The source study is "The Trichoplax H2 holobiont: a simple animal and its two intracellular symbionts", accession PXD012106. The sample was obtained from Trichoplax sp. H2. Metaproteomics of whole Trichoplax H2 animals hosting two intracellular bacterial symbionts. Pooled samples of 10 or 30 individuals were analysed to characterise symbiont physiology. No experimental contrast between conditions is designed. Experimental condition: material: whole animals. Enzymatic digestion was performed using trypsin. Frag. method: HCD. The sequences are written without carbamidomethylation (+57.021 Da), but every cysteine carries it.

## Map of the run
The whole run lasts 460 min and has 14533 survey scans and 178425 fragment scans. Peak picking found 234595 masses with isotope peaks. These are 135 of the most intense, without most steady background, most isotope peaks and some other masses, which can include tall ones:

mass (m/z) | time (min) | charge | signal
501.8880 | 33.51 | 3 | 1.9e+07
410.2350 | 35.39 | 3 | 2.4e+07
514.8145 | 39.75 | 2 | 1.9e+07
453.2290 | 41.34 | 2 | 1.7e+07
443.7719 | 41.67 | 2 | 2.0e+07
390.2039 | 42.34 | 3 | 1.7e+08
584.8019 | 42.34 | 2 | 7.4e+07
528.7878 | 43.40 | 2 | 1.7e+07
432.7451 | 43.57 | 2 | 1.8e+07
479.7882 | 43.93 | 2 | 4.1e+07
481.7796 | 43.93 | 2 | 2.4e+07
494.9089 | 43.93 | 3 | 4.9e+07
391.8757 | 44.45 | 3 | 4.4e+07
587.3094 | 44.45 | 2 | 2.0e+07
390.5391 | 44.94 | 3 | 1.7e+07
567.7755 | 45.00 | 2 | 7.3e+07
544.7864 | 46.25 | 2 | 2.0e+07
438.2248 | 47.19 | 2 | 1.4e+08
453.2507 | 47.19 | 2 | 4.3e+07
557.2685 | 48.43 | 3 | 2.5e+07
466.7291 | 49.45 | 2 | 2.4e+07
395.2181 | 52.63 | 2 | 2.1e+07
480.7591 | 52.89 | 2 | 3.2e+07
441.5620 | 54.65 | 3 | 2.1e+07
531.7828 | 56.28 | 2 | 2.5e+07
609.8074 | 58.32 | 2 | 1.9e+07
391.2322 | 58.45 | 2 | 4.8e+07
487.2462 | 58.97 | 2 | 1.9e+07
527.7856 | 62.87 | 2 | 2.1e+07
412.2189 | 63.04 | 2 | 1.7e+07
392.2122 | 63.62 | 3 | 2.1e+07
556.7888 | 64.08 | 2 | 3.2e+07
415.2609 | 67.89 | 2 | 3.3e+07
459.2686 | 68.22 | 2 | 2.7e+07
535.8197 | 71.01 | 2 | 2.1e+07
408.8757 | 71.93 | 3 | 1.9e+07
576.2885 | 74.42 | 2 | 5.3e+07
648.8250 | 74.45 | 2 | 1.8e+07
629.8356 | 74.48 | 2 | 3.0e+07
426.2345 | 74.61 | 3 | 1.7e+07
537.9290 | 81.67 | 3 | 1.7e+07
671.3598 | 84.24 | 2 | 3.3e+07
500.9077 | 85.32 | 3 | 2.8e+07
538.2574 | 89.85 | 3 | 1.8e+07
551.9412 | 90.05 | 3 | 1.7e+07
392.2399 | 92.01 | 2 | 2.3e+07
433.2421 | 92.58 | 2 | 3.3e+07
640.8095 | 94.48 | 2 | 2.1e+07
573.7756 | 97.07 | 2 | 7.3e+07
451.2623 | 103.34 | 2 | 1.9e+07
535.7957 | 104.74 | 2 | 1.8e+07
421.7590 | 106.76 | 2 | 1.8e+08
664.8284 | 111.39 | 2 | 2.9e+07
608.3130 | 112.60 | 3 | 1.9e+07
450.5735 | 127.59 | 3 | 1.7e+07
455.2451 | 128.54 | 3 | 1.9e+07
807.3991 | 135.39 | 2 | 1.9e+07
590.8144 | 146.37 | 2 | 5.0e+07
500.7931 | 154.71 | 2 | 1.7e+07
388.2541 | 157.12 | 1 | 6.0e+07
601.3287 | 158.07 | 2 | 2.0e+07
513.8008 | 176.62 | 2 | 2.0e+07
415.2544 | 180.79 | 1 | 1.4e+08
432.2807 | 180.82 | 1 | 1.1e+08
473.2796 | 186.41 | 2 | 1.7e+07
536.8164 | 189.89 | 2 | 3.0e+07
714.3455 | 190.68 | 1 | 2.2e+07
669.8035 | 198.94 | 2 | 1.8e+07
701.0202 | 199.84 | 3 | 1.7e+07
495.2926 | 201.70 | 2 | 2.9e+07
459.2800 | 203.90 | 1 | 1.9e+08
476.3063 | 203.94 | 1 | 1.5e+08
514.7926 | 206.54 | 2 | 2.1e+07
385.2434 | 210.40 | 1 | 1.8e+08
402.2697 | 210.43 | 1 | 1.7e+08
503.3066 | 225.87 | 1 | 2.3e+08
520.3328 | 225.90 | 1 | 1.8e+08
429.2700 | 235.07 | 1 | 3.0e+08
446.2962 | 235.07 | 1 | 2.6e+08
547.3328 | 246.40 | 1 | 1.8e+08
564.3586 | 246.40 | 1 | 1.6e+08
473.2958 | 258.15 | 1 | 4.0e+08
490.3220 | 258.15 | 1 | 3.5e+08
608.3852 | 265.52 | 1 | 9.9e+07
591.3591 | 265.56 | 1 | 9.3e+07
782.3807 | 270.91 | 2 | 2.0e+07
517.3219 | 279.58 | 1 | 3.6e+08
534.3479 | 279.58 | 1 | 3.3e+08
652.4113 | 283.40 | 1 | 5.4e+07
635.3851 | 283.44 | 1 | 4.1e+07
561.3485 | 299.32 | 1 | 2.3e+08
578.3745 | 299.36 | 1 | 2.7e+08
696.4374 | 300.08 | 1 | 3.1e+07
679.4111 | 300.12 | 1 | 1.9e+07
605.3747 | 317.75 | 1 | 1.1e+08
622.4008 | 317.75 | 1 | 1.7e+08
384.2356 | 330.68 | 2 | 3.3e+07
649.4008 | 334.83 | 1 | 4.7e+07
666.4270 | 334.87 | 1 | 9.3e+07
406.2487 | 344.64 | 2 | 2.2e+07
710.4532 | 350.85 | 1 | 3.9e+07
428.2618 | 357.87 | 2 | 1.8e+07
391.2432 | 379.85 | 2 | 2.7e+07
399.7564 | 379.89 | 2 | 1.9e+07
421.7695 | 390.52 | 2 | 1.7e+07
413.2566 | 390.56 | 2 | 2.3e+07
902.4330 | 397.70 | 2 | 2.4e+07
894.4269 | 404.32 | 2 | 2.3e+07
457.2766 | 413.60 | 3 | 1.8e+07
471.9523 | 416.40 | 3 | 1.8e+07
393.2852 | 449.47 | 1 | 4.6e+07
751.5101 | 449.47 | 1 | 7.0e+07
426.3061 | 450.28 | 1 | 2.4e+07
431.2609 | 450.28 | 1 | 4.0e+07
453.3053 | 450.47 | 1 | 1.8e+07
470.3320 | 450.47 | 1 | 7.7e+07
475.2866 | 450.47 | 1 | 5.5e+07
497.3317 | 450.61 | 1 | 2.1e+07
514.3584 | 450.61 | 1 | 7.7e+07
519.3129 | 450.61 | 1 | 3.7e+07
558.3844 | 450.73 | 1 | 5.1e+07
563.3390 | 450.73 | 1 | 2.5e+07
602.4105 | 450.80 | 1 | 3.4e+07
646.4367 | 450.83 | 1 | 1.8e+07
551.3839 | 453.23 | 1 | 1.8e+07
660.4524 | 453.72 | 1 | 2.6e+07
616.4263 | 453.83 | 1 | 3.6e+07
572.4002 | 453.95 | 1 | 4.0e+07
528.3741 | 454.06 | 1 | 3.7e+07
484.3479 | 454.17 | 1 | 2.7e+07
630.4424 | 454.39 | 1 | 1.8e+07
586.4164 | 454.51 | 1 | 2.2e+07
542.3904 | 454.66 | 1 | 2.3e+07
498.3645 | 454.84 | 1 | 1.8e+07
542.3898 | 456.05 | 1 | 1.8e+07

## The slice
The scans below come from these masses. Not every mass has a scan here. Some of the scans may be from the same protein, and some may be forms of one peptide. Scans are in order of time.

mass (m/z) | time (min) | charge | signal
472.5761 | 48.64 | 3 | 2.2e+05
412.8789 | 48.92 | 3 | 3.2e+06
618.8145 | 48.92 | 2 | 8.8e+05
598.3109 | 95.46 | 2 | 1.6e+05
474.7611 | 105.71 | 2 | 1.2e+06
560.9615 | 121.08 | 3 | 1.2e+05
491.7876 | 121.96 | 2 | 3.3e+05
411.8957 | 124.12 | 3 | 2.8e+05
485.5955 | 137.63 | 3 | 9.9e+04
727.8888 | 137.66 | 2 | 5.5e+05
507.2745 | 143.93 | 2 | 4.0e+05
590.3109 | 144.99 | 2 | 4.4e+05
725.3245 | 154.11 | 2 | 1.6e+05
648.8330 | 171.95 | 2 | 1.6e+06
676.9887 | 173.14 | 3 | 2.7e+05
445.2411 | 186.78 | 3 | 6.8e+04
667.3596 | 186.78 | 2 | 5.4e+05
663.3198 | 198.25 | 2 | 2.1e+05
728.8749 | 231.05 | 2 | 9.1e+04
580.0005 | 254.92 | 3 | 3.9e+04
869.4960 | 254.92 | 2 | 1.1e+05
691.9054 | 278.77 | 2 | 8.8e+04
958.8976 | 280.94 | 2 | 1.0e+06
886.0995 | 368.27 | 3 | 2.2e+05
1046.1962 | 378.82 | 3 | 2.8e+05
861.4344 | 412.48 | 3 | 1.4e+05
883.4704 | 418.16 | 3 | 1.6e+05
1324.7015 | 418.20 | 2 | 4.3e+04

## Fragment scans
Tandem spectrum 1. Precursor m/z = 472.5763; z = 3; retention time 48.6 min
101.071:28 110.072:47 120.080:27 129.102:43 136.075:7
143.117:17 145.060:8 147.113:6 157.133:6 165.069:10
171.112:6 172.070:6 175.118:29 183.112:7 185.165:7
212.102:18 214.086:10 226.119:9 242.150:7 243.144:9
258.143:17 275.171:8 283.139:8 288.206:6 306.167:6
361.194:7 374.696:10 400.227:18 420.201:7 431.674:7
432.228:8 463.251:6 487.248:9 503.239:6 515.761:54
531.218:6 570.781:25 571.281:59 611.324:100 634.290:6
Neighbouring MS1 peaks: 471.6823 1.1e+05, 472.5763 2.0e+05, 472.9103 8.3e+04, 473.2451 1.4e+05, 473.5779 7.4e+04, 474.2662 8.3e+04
Peaks accounted for: imm. Q = 101.071, imm. H = 110.072, internal-GI-CO = 143.117, b2 = 145.060, internal-GI = 171.112, y1 = 175.118, internal-PN = 212.102, internal-PQ = 226.119, internal-IQ = 242.150, b3 = 258.143, internal-QGP = 283.139, y6++ = 306.167, y7++ = 374.696, y4 = 400.227, y9++ = 487.248, y10++ = 515.761, y11-NH3++ = 571.281, y6 = 611.324
Best match: SGIQGPQHPNPGAR (confidence 0.99)

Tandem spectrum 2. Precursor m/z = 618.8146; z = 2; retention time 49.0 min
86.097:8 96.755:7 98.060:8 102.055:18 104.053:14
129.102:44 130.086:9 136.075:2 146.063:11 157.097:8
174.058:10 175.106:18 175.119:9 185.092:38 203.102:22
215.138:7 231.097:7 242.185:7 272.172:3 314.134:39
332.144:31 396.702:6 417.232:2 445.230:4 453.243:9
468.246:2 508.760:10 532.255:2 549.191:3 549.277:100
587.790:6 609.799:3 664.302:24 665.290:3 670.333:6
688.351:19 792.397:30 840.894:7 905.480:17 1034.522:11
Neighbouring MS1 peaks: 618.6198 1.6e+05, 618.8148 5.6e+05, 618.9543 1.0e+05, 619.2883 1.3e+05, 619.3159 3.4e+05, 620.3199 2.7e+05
Peaks accounted for: imm. L/I = 86.097, imm. E = 102.055, imm. Y = 136.075, a2 = 175.106, y1 = 175.119, b2-H2O = 185.092, b2 = 203.102, internal-TE = 231.097, internal-IK = 242.185, b3-H2O = 314.134, b3 = 332.144, y6++ = 396.702, a4 = 417.232, b4 = 445.230, y7++ = 453.243, y8-H2O++ = 508.760, y4-NH3 = 532.255, y4 = 549.277, y5 = 664.302, b6-H2O = 670.333, b6 = 688.351, y6 = 792.397, y7 = 905.480, y8 = 1034.522
Best match: TTEIKDPNYR (confidence 0.99)

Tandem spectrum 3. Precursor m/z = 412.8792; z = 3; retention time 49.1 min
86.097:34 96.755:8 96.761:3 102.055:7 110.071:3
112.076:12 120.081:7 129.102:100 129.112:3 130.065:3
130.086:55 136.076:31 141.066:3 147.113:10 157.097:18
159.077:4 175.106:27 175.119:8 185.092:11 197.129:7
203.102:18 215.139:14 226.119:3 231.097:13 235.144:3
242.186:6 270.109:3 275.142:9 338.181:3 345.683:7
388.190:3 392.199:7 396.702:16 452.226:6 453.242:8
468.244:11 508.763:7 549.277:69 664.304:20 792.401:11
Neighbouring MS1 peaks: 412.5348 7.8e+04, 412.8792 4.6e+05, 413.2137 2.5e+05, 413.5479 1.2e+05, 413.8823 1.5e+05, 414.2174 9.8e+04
The same neutral mass as scan 2, in a different charge state and at about the same time. Shared peaks include scan 2's b2, y1, y4, y5, y6, y6++ and y7++.
Peaks accounted for: imm. L/I = 86.097, imm. E = 102.055, imm. R = 129.112, imm. Y = 136.076, a2 = 175.106, y1 = 175.119, b2-H2O = 185.092, b2 = 203.102, internal-TE = 231.097, internal-IK = 242.186, y4++ = 275.142, y2 = 338.181, y6-NH3++ = 388.190, y6++ = 396.702, y3 = 452.226, y7++ = 453.242, y8-H2O++ = 508.763, y4 = 549.277, y5 = 664.304, y6 = 792.401
Best match: TTEIKDPNYR (confidence 0.99)

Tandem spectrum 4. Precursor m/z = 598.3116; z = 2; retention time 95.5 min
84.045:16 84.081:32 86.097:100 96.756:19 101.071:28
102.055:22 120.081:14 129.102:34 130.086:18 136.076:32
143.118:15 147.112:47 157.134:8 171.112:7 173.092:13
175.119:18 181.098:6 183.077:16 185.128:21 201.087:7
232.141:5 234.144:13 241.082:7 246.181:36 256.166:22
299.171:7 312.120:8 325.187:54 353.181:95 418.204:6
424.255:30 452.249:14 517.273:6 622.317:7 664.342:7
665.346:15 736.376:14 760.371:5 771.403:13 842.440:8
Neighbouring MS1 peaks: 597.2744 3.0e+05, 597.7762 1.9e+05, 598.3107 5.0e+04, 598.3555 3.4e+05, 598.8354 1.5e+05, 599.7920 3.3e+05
Peaks accounted for: imm. Q-NH3 = 84.045, imm. K-NH3 = 84.081, imm. L/I = 86.097, imm. Q = 101.071, imm. F = 120.081, y1-H2O = 129.102, y1-NH3 = 130.086, a2 = 143.118, y1 = 147.112, b2 = 171.112, y2 = 234.144, b3 = 299.171, y5 = 622.317
Best match: IGQFQM[+15.9949]IQSK (confidence 0.99)

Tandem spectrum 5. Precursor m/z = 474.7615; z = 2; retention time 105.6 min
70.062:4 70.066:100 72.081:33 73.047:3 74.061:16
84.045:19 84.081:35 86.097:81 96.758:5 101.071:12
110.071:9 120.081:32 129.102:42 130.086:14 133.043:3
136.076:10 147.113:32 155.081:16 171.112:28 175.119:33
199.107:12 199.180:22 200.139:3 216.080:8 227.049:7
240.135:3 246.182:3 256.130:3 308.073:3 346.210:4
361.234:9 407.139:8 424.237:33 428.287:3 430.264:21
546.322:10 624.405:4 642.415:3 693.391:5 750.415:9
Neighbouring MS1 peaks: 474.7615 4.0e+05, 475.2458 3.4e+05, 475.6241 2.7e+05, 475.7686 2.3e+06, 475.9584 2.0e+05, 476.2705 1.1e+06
Peaks accounted for: imm. P = 70.066, a1 = 74.061, imm. Q-NH3 = 84.045, imm. K-NH3 = 84.081, imm. L/I = 86.097, imm. Q = 101.071, imm. F = 120.081, y1-H2O = 129.102, y1-NH3 = 130.086, y1 = 147.113, internal-PG = 155.081, a2 = 171.112, b2 = 199.107, b3 = 256.130, y3 = 346.210, y8++ = 424.237, y5 = 546.322, y6 = 693.391, y7 = 750.415
Best match: TPGFSIAQK (confidence 0.99)

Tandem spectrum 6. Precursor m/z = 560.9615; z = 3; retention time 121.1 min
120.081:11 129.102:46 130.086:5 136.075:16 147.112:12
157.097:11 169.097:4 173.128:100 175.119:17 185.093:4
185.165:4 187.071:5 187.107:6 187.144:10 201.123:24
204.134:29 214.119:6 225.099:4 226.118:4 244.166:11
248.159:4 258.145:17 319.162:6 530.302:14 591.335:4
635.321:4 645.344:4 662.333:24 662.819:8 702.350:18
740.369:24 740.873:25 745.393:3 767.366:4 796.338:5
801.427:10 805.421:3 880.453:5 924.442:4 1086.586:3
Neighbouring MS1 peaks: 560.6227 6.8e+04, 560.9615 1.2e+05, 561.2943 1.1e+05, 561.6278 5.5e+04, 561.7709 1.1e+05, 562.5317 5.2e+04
Peaks accounted for: y1 = 175.119, a2 = 187.107, y5 = 530.302, y7 = 702.350, b8 = 767.366, y8 = 801.427, b9 = 880.453, y11 = 1086.586
Best match: VDGVSHTAIVGDGNIAR (confidence 0.90) or SLGVGATGLKDQYADGK at M+1 (confidence 0.05)
The fragments do not clearly separate these candidates.

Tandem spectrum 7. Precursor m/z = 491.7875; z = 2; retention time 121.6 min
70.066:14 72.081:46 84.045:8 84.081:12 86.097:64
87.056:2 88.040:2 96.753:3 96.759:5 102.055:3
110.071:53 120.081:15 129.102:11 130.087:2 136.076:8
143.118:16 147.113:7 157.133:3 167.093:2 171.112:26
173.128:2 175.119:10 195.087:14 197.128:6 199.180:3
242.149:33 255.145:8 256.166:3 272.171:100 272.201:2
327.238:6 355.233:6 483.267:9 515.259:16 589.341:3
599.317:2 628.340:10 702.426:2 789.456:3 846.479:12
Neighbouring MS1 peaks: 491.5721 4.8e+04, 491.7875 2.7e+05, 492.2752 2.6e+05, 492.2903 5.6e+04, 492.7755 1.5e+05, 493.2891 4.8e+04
Peaks accounted for: imm. P = 70.066, imm. V = 72.081, imm. L/I = 86.097, imm. D = 88.040, a2 = 143.118, b2 = 171.112, y1 = 175.119, b3 = 242.149, y2-NH3 = 255.145, internal-AAL = 256.166, y2 = 272.171, a4 = 327.238, b4 = 355.233, y5 = 515.259, y6 = 628.340
Best match: VAALIGADPR (confidence 0.99)
Likely also present: HGSLGFLPR (2+, m/z 492.27): b2 = 195.087, y5 = 589.341, y6 = 702.426, y7 = 789.456, y8 = 846.479

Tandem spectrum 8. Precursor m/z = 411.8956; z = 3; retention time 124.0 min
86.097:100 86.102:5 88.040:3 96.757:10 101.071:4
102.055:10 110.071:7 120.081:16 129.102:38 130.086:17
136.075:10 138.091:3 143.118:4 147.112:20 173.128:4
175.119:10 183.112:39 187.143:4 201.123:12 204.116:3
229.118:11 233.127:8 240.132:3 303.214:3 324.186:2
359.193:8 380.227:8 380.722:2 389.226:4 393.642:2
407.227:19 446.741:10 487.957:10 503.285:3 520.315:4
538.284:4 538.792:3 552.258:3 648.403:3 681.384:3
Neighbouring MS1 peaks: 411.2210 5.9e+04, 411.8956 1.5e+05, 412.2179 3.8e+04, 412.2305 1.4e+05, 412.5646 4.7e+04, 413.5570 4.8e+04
Peaks accounted for: imm. L/I = 86.097, imm. D = 88.040, a1 = 102.055, y1-H2O = 129.102, y1-NH3 = 130.086, imm. Y = 136.075, y1 = 147.112, a2 = 201.123, y3++ = 204.116, b2 = 229.118, b3-H2O = 324.186, y6-H2O++ = 380.227, y6-NH3++ = 380.722, y6++ = 389.226, y3 = 407.227, y7++ = 446.741, y8++ = 503.285, y4 = 520.315, y5 = 648.403
Best match: EVLDEKLPYK (confidence 0.99)

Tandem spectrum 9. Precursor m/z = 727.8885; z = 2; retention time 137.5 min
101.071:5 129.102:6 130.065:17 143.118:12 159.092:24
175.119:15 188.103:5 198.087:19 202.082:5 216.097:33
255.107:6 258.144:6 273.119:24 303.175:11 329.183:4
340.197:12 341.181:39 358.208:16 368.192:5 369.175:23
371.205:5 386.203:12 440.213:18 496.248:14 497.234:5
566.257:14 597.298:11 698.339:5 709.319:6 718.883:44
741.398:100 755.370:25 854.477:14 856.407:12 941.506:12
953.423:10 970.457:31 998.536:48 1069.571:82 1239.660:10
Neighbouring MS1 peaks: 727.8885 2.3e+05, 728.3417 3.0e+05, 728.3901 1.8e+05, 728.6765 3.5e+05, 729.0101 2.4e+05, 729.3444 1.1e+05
Peaks accounted for: a1 = 101.071, y1 = 175.119, a2 = 188.103, b2-H2O = 198.087, b2 = 216.097, b3-H2O = 255.107, internal-SGI = 258.144, b3 = 273.119, y2 = 303.175, internal-SGIA = 329.183, a4 = 358.208, b4-H2O = 368.192, b4-NH3 = 369.175, b4 = 386.203, b5-NH3 = 440.213, b6-H2O = 496.248, b6-NH3 = 497.234, prec-H2O++ = 718.883, y6 = 741.398, y7 = 854.477, y8 = 941.506, y9 = 998.536, y10 = 1069.571, y12 = 1239.660
Best match: QSGIAGSLPNNIQR (confidence 0.99)
Likely also present: QQGPTQSWSNVNTGTTGTYR (3+, m/z 728.34): y5 = 597.298, y6 = 698.339, y7 = 755.370, y8 = 856.407, y9 = 970.457

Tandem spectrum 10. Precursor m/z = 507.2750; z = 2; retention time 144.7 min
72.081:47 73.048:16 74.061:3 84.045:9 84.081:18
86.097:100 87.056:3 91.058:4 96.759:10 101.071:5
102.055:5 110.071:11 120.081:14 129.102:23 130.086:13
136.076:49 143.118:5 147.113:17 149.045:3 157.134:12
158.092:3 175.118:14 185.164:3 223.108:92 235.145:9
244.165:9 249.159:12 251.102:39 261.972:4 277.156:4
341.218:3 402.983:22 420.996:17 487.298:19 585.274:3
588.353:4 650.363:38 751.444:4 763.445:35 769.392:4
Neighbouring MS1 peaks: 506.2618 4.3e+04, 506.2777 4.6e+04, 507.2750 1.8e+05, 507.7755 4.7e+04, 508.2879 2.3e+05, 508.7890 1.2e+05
Peaks accounted for: imm. V = 72.081, imm. L/I = 86.097, imm. N = 87.056, imm. Y = 136.076, y1-NH3 = 158.092, y1 = 175.118, a2 = 223.108, internal-YL-CO = 249.159, b2 = 251.102, internal-YL = 277.156, y4 = 487.298, y5 = 650.363, y6 = 763.445
Best match: SYLYNVVR (confidence 0.95)

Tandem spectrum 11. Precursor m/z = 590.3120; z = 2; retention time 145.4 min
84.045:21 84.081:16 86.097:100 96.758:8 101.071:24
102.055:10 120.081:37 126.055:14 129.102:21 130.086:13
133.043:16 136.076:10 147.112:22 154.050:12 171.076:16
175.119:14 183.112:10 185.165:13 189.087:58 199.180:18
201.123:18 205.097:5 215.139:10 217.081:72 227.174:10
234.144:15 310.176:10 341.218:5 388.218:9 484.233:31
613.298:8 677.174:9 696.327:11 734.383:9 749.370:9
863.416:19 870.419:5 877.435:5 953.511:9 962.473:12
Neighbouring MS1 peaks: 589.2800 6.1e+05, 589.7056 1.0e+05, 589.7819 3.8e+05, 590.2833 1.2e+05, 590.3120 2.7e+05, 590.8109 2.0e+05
Peaks accounted for: imm. Q-NH3 = 84.045, imm. K-NH3 = 84.081, imm. L/I = 86.097, imm. Q = 101.071, imm. F = 120.081, y1-H2O = 129.102, y1-NH3 = 130.086, y1 = 147.112, y2 = 234.144, y6 = 734.383
Best match: IGQFQMIQSK (confidence 0.90)

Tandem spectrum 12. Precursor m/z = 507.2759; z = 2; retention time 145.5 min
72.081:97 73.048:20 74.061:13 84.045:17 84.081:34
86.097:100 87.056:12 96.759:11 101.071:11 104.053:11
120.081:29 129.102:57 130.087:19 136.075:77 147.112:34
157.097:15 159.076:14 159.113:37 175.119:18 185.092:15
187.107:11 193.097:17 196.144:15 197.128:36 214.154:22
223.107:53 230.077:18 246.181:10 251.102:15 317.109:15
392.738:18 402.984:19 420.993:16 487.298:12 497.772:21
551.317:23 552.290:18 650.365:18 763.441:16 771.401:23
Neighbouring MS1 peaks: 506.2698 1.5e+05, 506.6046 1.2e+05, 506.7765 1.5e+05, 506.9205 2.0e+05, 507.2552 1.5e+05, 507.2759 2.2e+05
The same precursor as scan 10. The peaks in common include scan 10's b2, y1, y4, y5 and y6.
Peaks accounted for: imm. V = 72.081, imm. L/I = 86.097, imm. N = 87.056, imm. Y = 136.075, y1 = 175.119, a2 = 223.107, b2 = 251.102, y4 = 487.298, y5 = 650.365, y6 = 763.441
Best match: SYLYNVVR (confidence 0.98)

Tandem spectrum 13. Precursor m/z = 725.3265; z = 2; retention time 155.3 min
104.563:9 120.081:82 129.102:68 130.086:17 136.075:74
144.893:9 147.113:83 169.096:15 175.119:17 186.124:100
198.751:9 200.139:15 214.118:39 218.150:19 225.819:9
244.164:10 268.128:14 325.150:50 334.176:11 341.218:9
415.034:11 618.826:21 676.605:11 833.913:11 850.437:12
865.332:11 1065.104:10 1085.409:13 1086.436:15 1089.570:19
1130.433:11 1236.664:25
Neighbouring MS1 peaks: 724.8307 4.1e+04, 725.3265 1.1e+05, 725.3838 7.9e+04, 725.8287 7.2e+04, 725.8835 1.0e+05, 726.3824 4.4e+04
Peaks accounted for: none made
Best match: unidentified

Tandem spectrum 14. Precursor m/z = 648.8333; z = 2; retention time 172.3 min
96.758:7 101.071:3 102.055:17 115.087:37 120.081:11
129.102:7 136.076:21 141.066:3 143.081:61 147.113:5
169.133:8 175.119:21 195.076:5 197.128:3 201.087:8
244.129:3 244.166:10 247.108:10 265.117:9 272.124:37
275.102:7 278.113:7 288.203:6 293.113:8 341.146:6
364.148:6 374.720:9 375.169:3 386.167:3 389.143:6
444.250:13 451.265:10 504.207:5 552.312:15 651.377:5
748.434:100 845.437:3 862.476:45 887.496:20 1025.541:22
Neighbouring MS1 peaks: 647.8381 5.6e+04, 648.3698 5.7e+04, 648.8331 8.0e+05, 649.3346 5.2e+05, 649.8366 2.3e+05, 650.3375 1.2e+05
Peaks accounted for: imm. E = 102.055, a2 = 115.087, imm. Y = 136.076, b2 = 143.081, internal-PV-CO = 169.133, y1 = 175.119, internal-PV = 197.128, internal-AE = 201.087, a3 = 244.129, internal-TY-H2O = 247.108, internal-TY = 265.117, b3 = 272.124, internal-EY-H2O = 275.102, internal-YN = 278.113, y2 = 288.203, internal-EY = 293.113, internal-AEY = 364.148, y6++ = 374.720, y3 = 451.265, internal-EYNP = 504.207, y4 = 552.312, y5 = 651.377, y6 = 748.434, y7 = 862.476, y8 = 1025.541
Best match: AAEYNPVTYIR (confidence 0.99)

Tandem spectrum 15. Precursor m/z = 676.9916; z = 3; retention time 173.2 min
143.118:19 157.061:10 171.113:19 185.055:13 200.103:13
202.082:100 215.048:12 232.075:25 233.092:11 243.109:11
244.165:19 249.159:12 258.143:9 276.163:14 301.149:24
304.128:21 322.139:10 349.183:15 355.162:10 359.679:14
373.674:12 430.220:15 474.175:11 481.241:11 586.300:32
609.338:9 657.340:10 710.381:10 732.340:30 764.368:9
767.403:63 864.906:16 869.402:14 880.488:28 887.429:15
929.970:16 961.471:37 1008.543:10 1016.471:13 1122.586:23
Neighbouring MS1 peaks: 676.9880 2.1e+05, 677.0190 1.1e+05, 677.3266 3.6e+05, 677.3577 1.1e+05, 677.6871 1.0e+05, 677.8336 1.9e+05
Peaks accounted for: b2-NH3 = 185.055, b2 = 202.082, y2-H2O = 258.143, b3 = 301.149, b4-NH3 = 355.162, y6 = 732.340, y15++ = 864.906, y7 = 869.402, y8 = 1016.471
Best match: SNVAQVDDALFHPTEEEK (confidence 0.90)

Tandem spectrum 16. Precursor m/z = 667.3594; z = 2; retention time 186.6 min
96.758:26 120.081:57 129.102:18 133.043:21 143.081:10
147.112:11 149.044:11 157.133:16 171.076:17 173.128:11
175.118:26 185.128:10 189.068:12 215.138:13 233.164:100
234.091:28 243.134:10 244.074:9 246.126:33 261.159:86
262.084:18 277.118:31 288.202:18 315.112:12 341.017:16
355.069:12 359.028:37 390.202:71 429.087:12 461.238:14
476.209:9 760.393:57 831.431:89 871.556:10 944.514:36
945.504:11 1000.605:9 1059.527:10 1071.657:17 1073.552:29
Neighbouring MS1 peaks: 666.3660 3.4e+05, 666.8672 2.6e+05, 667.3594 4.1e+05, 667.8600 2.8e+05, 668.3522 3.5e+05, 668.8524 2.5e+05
Peaks accounted for: imm. F = 120.081, internal-IA-CO = 157.133, y1 = 175.118, internal-IA = 185.128, internal-EI-CO = 215.138, a2 = 233.164, internal-EI = 243.134, b2 = 261.159, internal-FE = 277.118, y2 = 288.202, b3 = 390.202, internal-FEIA = 461.238, y7 = 760.393, y8 = 831.431, y9 = 944.514, y10 = 1073.552
Best match: IFEIAGGTQEIR (confidence 0.99)

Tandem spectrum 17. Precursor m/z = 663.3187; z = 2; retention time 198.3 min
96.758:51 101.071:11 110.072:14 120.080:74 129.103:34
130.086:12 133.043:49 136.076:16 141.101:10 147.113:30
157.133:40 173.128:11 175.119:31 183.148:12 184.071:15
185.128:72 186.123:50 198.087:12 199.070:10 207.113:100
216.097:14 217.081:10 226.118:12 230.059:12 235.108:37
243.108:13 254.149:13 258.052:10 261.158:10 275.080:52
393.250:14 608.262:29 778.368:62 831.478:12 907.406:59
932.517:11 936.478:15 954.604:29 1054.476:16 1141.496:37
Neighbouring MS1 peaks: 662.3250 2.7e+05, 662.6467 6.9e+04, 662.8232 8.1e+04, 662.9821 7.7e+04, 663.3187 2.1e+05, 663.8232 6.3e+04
Peaks accounted for: imm. F = 120.080, imm. C(cam) = 133.043, a2 = 157.133, y1 = 175.119, b2 = 185.128, b3-H2O = 254.149, y4 = 608.262, y6 = 778.368, y7 = 907.406, y8 = 1054.476, y9 = 1141.496
Best match: IASFEGICCLR (confidence 0.99)

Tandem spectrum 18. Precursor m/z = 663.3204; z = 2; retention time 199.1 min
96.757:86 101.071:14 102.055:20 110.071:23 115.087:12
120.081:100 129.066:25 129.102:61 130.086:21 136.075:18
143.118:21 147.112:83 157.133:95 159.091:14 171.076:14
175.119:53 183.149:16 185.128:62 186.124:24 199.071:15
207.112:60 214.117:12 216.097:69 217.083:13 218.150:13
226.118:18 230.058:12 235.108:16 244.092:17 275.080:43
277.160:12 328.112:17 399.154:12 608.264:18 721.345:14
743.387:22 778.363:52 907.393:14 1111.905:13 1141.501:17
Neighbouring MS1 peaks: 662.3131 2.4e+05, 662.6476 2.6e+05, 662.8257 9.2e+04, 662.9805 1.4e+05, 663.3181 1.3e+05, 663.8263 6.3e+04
Same precursor as scan 17. Recurring here: scan 17's b2, y1, y4, y6 and y9.
Peaks accounted for: imm. E = 102.055, imm. F = 120.081, a2 = 157.133, y1 = 175.119, b2 = 185.128, y4 = 608.264, y5 = 721.345, y6 = 778.363, y9 = 1141.501
Best match: IASFEGICCLR (confidence 0.99)

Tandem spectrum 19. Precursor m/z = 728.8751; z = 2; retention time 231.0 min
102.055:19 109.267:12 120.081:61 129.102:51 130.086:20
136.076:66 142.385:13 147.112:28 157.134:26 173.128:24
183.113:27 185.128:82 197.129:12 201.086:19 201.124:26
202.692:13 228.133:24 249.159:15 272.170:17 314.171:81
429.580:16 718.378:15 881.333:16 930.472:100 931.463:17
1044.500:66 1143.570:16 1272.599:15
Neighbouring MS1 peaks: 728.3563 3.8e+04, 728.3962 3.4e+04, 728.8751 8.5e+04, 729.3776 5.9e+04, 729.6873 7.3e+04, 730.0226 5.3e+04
Peaks accounted for: imm. E = 102.055, imm. F = 120.081, a2 = 157.134, b2 = 185.128, internal-AE = 201.086, y2 = 272.170, b3 = 314.171, y6 = 718.378, y8 = 930.472, y9 = 1044.500, y10 = 1143.570, y11 = 1272.599
Best match: LAEVNPDEFGLPR (confidence 0.99)

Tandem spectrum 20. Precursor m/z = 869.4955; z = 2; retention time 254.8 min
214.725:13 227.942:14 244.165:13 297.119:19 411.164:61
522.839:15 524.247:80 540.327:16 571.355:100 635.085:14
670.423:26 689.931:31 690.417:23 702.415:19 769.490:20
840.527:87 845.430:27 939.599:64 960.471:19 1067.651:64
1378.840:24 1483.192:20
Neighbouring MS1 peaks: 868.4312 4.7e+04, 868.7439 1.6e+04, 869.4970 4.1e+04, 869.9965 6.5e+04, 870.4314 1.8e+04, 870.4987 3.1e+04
Peaks accounted for: y5 = 571.355, y6 = 670.423, y7 = 769.490, y8 = 840.527, y9 = 939.599, y10 = 1067.651, y13 = 1378.840
Best match: GNTSPTLQVAVVPIVSR (confidence 0.90)

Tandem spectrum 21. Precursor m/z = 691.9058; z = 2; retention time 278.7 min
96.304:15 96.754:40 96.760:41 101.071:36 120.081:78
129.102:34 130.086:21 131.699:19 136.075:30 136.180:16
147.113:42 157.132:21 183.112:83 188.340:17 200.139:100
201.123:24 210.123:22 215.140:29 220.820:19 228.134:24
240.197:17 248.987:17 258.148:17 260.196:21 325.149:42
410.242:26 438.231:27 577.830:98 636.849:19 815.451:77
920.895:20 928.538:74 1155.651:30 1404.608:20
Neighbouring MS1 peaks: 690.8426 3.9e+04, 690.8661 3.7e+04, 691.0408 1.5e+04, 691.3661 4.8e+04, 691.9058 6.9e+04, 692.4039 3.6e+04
Peaks accounted for: a1 = 101.071, y1-H2O = 129.102, y1-NH3 = 130.086, y1 = 147.113, a2 = 200.139, b2-H2O = 210.123, b2 = 228.134, y2 = 260.196, b3-NH3 = 325.149, b4-NH3 = 438.231, y7 = 815.451, y8 = 928.538, y10 = 1155.651
Best match: QVNLLAQLQDLK (confidence 0.90)

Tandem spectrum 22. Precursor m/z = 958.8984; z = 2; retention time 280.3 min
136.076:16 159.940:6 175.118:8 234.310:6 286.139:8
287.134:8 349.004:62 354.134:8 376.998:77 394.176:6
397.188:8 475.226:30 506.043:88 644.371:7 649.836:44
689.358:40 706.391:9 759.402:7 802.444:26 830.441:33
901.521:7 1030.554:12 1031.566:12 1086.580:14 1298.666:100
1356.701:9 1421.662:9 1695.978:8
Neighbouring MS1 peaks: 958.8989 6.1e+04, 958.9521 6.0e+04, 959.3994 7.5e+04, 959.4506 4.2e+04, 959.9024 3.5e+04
Peaks accounted for: none made
Best match: unknown

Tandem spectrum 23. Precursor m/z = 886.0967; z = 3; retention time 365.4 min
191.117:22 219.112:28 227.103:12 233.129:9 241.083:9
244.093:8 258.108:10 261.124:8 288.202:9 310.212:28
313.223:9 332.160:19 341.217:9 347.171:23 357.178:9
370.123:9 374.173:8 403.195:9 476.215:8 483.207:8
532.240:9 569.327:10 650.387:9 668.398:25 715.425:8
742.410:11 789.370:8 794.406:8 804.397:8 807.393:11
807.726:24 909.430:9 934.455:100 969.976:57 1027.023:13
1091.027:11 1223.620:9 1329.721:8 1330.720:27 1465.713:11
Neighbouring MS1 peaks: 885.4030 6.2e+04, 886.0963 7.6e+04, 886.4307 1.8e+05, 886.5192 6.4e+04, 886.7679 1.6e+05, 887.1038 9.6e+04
Peaks accounted for: a2 = 191.117, b2 = 219.112, internal-PY-CO = 233.129, internal-QE = 258.108, internal-PY = 261.124, y2 = 288.202, internal-APY = 332.160, b3 = 347.171, internal-APYA = 403.195, b4 = 476.215, internal-PYAAE = 532.240, b7 = 789.370, y6 = 794.406, y14++ = 804.397, y7 = 909.430, y16++ = 934.455, y17++ = 969.976, y19++ = 1091.027, y12 = 1465.713
Best match: FAQEELAPYAAEIDAKDEFTELR (confidence 0.90)

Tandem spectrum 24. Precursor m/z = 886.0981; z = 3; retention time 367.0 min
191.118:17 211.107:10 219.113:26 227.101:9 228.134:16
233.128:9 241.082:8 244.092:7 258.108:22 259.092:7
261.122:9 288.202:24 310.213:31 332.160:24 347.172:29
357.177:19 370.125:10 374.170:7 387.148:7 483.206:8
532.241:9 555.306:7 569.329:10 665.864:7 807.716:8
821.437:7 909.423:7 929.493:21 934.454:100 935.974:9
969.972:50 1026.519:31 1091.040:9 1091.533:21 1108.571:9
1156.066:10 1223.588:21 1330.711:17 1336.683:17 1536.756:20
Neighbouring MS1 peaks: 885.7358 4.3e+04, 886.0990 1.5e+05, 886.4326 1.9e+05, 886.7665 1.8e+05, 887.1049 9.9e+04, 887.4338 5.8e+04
The same precursor as scan 23, but 2 min later. Recurring here: that scan's b2, b3, y2, y7, y16++, y17++ and y19++.
Peaks accounted for: a2 = 191.118, b2 = 219.113, internal-PY-CO = 233.128, internal-EE-H2O = 241.082, internal-QE = 258.108, internal-EE = 259.092, internal-PY = 261.122, y2 = 288.202, internal-APY = 332.160, b3 = 347.172, internal-QEE = 387.148, internal-PYAAE = 532.241, y7 = 909.423, y16++ = 934.454, y17++ = 969.972, y18++ = 1026.519, y19++ = 1091.040, y9-NH3 = 1091.533, y9 = 1108.571, y10 = 1223.588, y11 = 1336.683, y13 = 1536.756
Best match: FAQEELAPYAAEIDAKDEFTELR (confidence 0.99)

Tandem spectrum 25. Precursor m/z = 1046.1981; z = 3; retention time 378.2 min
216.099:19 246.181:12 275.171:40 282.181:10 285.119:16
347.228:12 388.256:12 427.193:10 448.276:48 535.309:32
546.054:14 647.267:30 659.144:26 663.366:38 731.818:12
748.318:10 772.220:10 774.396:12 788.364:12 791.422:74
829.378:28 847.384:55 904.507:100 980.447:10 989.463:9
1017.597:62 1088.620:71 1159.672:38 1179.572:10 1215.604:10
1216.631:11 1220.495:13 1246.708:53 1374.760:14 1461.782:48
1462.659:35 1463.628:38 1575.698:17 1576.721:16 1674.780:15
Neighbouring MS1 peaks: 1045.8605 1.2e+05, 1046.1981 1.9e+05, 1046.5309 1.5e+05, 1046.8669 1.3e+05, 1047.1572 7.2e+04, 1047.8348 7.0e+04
Peaks accounted for: none made
Best match: not identified

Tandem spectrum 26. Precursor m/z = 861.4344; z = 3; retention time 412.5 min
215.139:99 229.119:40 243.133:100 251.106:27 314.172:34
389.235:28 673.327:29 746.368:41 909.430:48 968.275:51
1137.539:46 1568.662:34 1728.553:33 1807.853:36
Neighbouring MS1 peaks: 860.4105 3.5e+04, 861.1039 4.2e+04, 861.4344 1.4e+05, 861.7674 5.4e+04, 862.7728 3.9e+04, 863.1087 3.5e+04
Peaks accounted for: a2 = 215.139, internal-ID = 229.119, b2 = 243.133, b3 = 314.172, y3 = 389.235, b6 = 673.327, y6 = 746.368, y7 = 909.430, y9 = 1137.539
Best match: IEAIDMLTTLTELDLYDNQLEK at M+1 (confidence 0.90)

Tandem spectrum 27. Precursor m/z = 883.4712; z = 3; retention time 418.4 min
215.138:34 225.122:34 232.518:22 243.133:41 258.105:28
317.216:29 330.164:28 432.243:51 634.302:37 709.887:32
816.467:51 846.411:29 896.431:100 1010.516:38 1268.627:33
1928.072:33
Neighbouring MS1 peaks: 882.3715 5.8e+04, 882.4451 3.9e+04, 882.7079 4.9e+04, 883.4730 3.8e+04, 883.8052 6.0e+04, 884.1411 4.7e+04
Peaks accounted for: a2 = 215.138, b2-H2O = 225.122, b2 = 243.133, y3 = 317.216, b3 = 330.164, y4 = 432.243, y6 = 634.302, y8 = 896.431
Best match: IESLLGLSELVNLEELYVSDN[+0.9840]GIK (confidence 0.90)

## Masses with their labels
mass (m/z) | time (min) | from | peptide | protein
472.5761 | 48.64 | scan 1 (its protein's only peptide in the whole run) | SGIQGPQHPNPGAR | E3 ubiquitin-protein ligase (B3S8T0) (rests on one peptide)
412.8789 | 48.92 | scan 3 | TTEIKDPNYR | Expressed protein (B3S642)
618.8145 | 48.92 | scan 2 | TTEIKDPNYR | Expressed protein (B3S642)
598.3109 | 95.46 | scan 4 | IGQFQM[+15.9949]IQSK | Isovaleryl-CoA dehydrogenase, mitochondrial (B3S1J6)
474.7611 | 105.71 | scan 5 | TPGFSIAQK | Isovaleryl-CoA dehydrogenase, mitochondrial (B3S1J6)
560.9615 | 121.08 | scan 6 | VDGVSHTAIVGDGNIAR | AIMP2 thioredoxin-like domain-containing protein (B3SCY8)
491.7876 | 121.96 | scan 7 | VAALIGADPR | cysteine desulfurase (B3RJD7)
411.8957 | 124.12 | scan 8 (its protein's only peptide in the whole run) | EVLDEKLPYK | Fibrinogen C-terminal domain-containing protein (B3S6P6) (rests on one peptide)
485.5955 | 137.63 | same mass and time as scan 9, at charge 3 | QSGIAGSLPNNIQR | AIMP2 thioredoxin-like domain-containing protein (B3SCY8)
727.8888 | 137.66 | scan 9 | QSGIAGSLPNNIQR | AIMP2 thioredoxin-like domain-containing protein (B3SCY8)
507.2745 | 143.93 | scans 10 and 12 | SYLYNVVR | Isovaleryl-CoA dehydrogenase, mitochondrial (B3S1J6)
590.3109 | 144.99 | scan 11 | IGQFQMIQSK | Isovaleryl-CoA dehydrogenase, mitochondrial (B3S1J6)
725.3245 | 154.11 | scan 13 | not assigned | -
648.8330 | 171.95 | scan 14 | AAEYNPVTYIR | Expressed protein (B3S642)
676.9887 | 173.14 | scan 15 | SNVAQVDDALFHPTEEEK | Isovaleryl-CoA dehydrogenase, mitochondrial (B3S1J6)
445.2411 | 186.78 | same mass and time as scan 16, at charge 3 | IFEIAGGTQEIR | Isovaleryl-CoA dehydrogenase, mitochondrial (B3S1J6)
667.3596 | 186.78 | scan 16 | IFEIAGGTQEIR | Isovaleryl-CoA dehydrogenase, mitochondrial (B3S1J6)
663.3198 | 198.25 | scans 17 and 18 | IASFEGICCLR | Protein phosphatase 1 regulatory subunit 7 (B3S044)
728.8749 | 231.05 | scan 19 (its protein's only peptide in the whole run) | LAEVNPDEFGLPR | Pan3 C-terminal knob domain-containing protein (B3RXU2) (rests on one peptide)
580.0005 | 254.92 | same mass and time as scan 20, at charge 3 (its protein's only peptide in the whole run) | GNTSPTLQVAVVPIVSR | Peptidase S1 domain-containing protein (B3RZF9) (rests on one peptide)
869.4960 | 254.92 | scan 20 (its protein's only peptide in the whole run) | GNTSPTLQVAVVPIVSR | Peptidase S1 domain-containing protein (B3RZF9) (rests on one peptide)
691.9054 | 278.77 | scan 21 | QVNLLAQLQDLK | AIMP2 thioredoxin-like domain-containing protein (B3SCY8)
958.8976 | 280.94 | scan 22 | not assigned | -
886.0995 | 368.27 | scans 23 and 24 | FAQEELAPYAAEIDAKDEFTELR | Isovaleryl-CoA dehydrogenase, mitochondrial (B3S1J6)
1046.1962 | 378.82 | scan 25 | not assigned | -
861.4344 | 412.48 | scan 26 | IEAIDMLTTLTELDLYDNQLEK at M+1 | Protein phosphatase 1 regulatory subunit 7 (B3S044)
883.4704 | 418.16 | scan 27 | IESLLGLSELVNLEELYVSDN[+0.9840]GIK | Protein phosphatase 1 regulatory subunit 7 (B3S044)
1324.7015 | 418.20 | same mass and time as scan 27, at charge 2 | IESLLGLSELVNLEELYVSDN[+0.9840]GIK | Protein phosphatase 1 regulatory subunit 7 (B3S044)

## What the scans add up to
- Scans 2, 3 and 14: 2 peptides of Expressed protein (TRIADDRAFT_64204, B3S642, Trichoplax adhaerens). These scans cover residues 138-147 and 387-397 of its 404 residues.
- Scans 4, 5, 10, 11, 12, 15, 16, 23 and 24: 6 peptides of Isovaleryl-CoA dehydrogenase, mitochondrial (TRIADDRAFT_58314, B3S1J6, Trichoplax adhaerens). These scans cover residues 25-42, 51-73, 224-232, 309-318, 331-338 and 392-403 of its 418 residues.
- Scans 6, 9 and 21: 3 peptides of AIMP2 thioredoxin-like domain-containing protein (TRIADDRAFT_62144, B3SCY8, Trichoplax adhaerens). These scans cover residues 63-74, 178-194 and 270-283 of its 301 residues.
- Scans 17, 18, 26 and 27: 3 peptides of Protein phosphatase 1 regulatory subunit 7 (TRIADDRAFT_26327, B3S044, Trichoplax adhaerens). These scans cover residues 33-54, 140-150 and 162-185 of its 279 residues.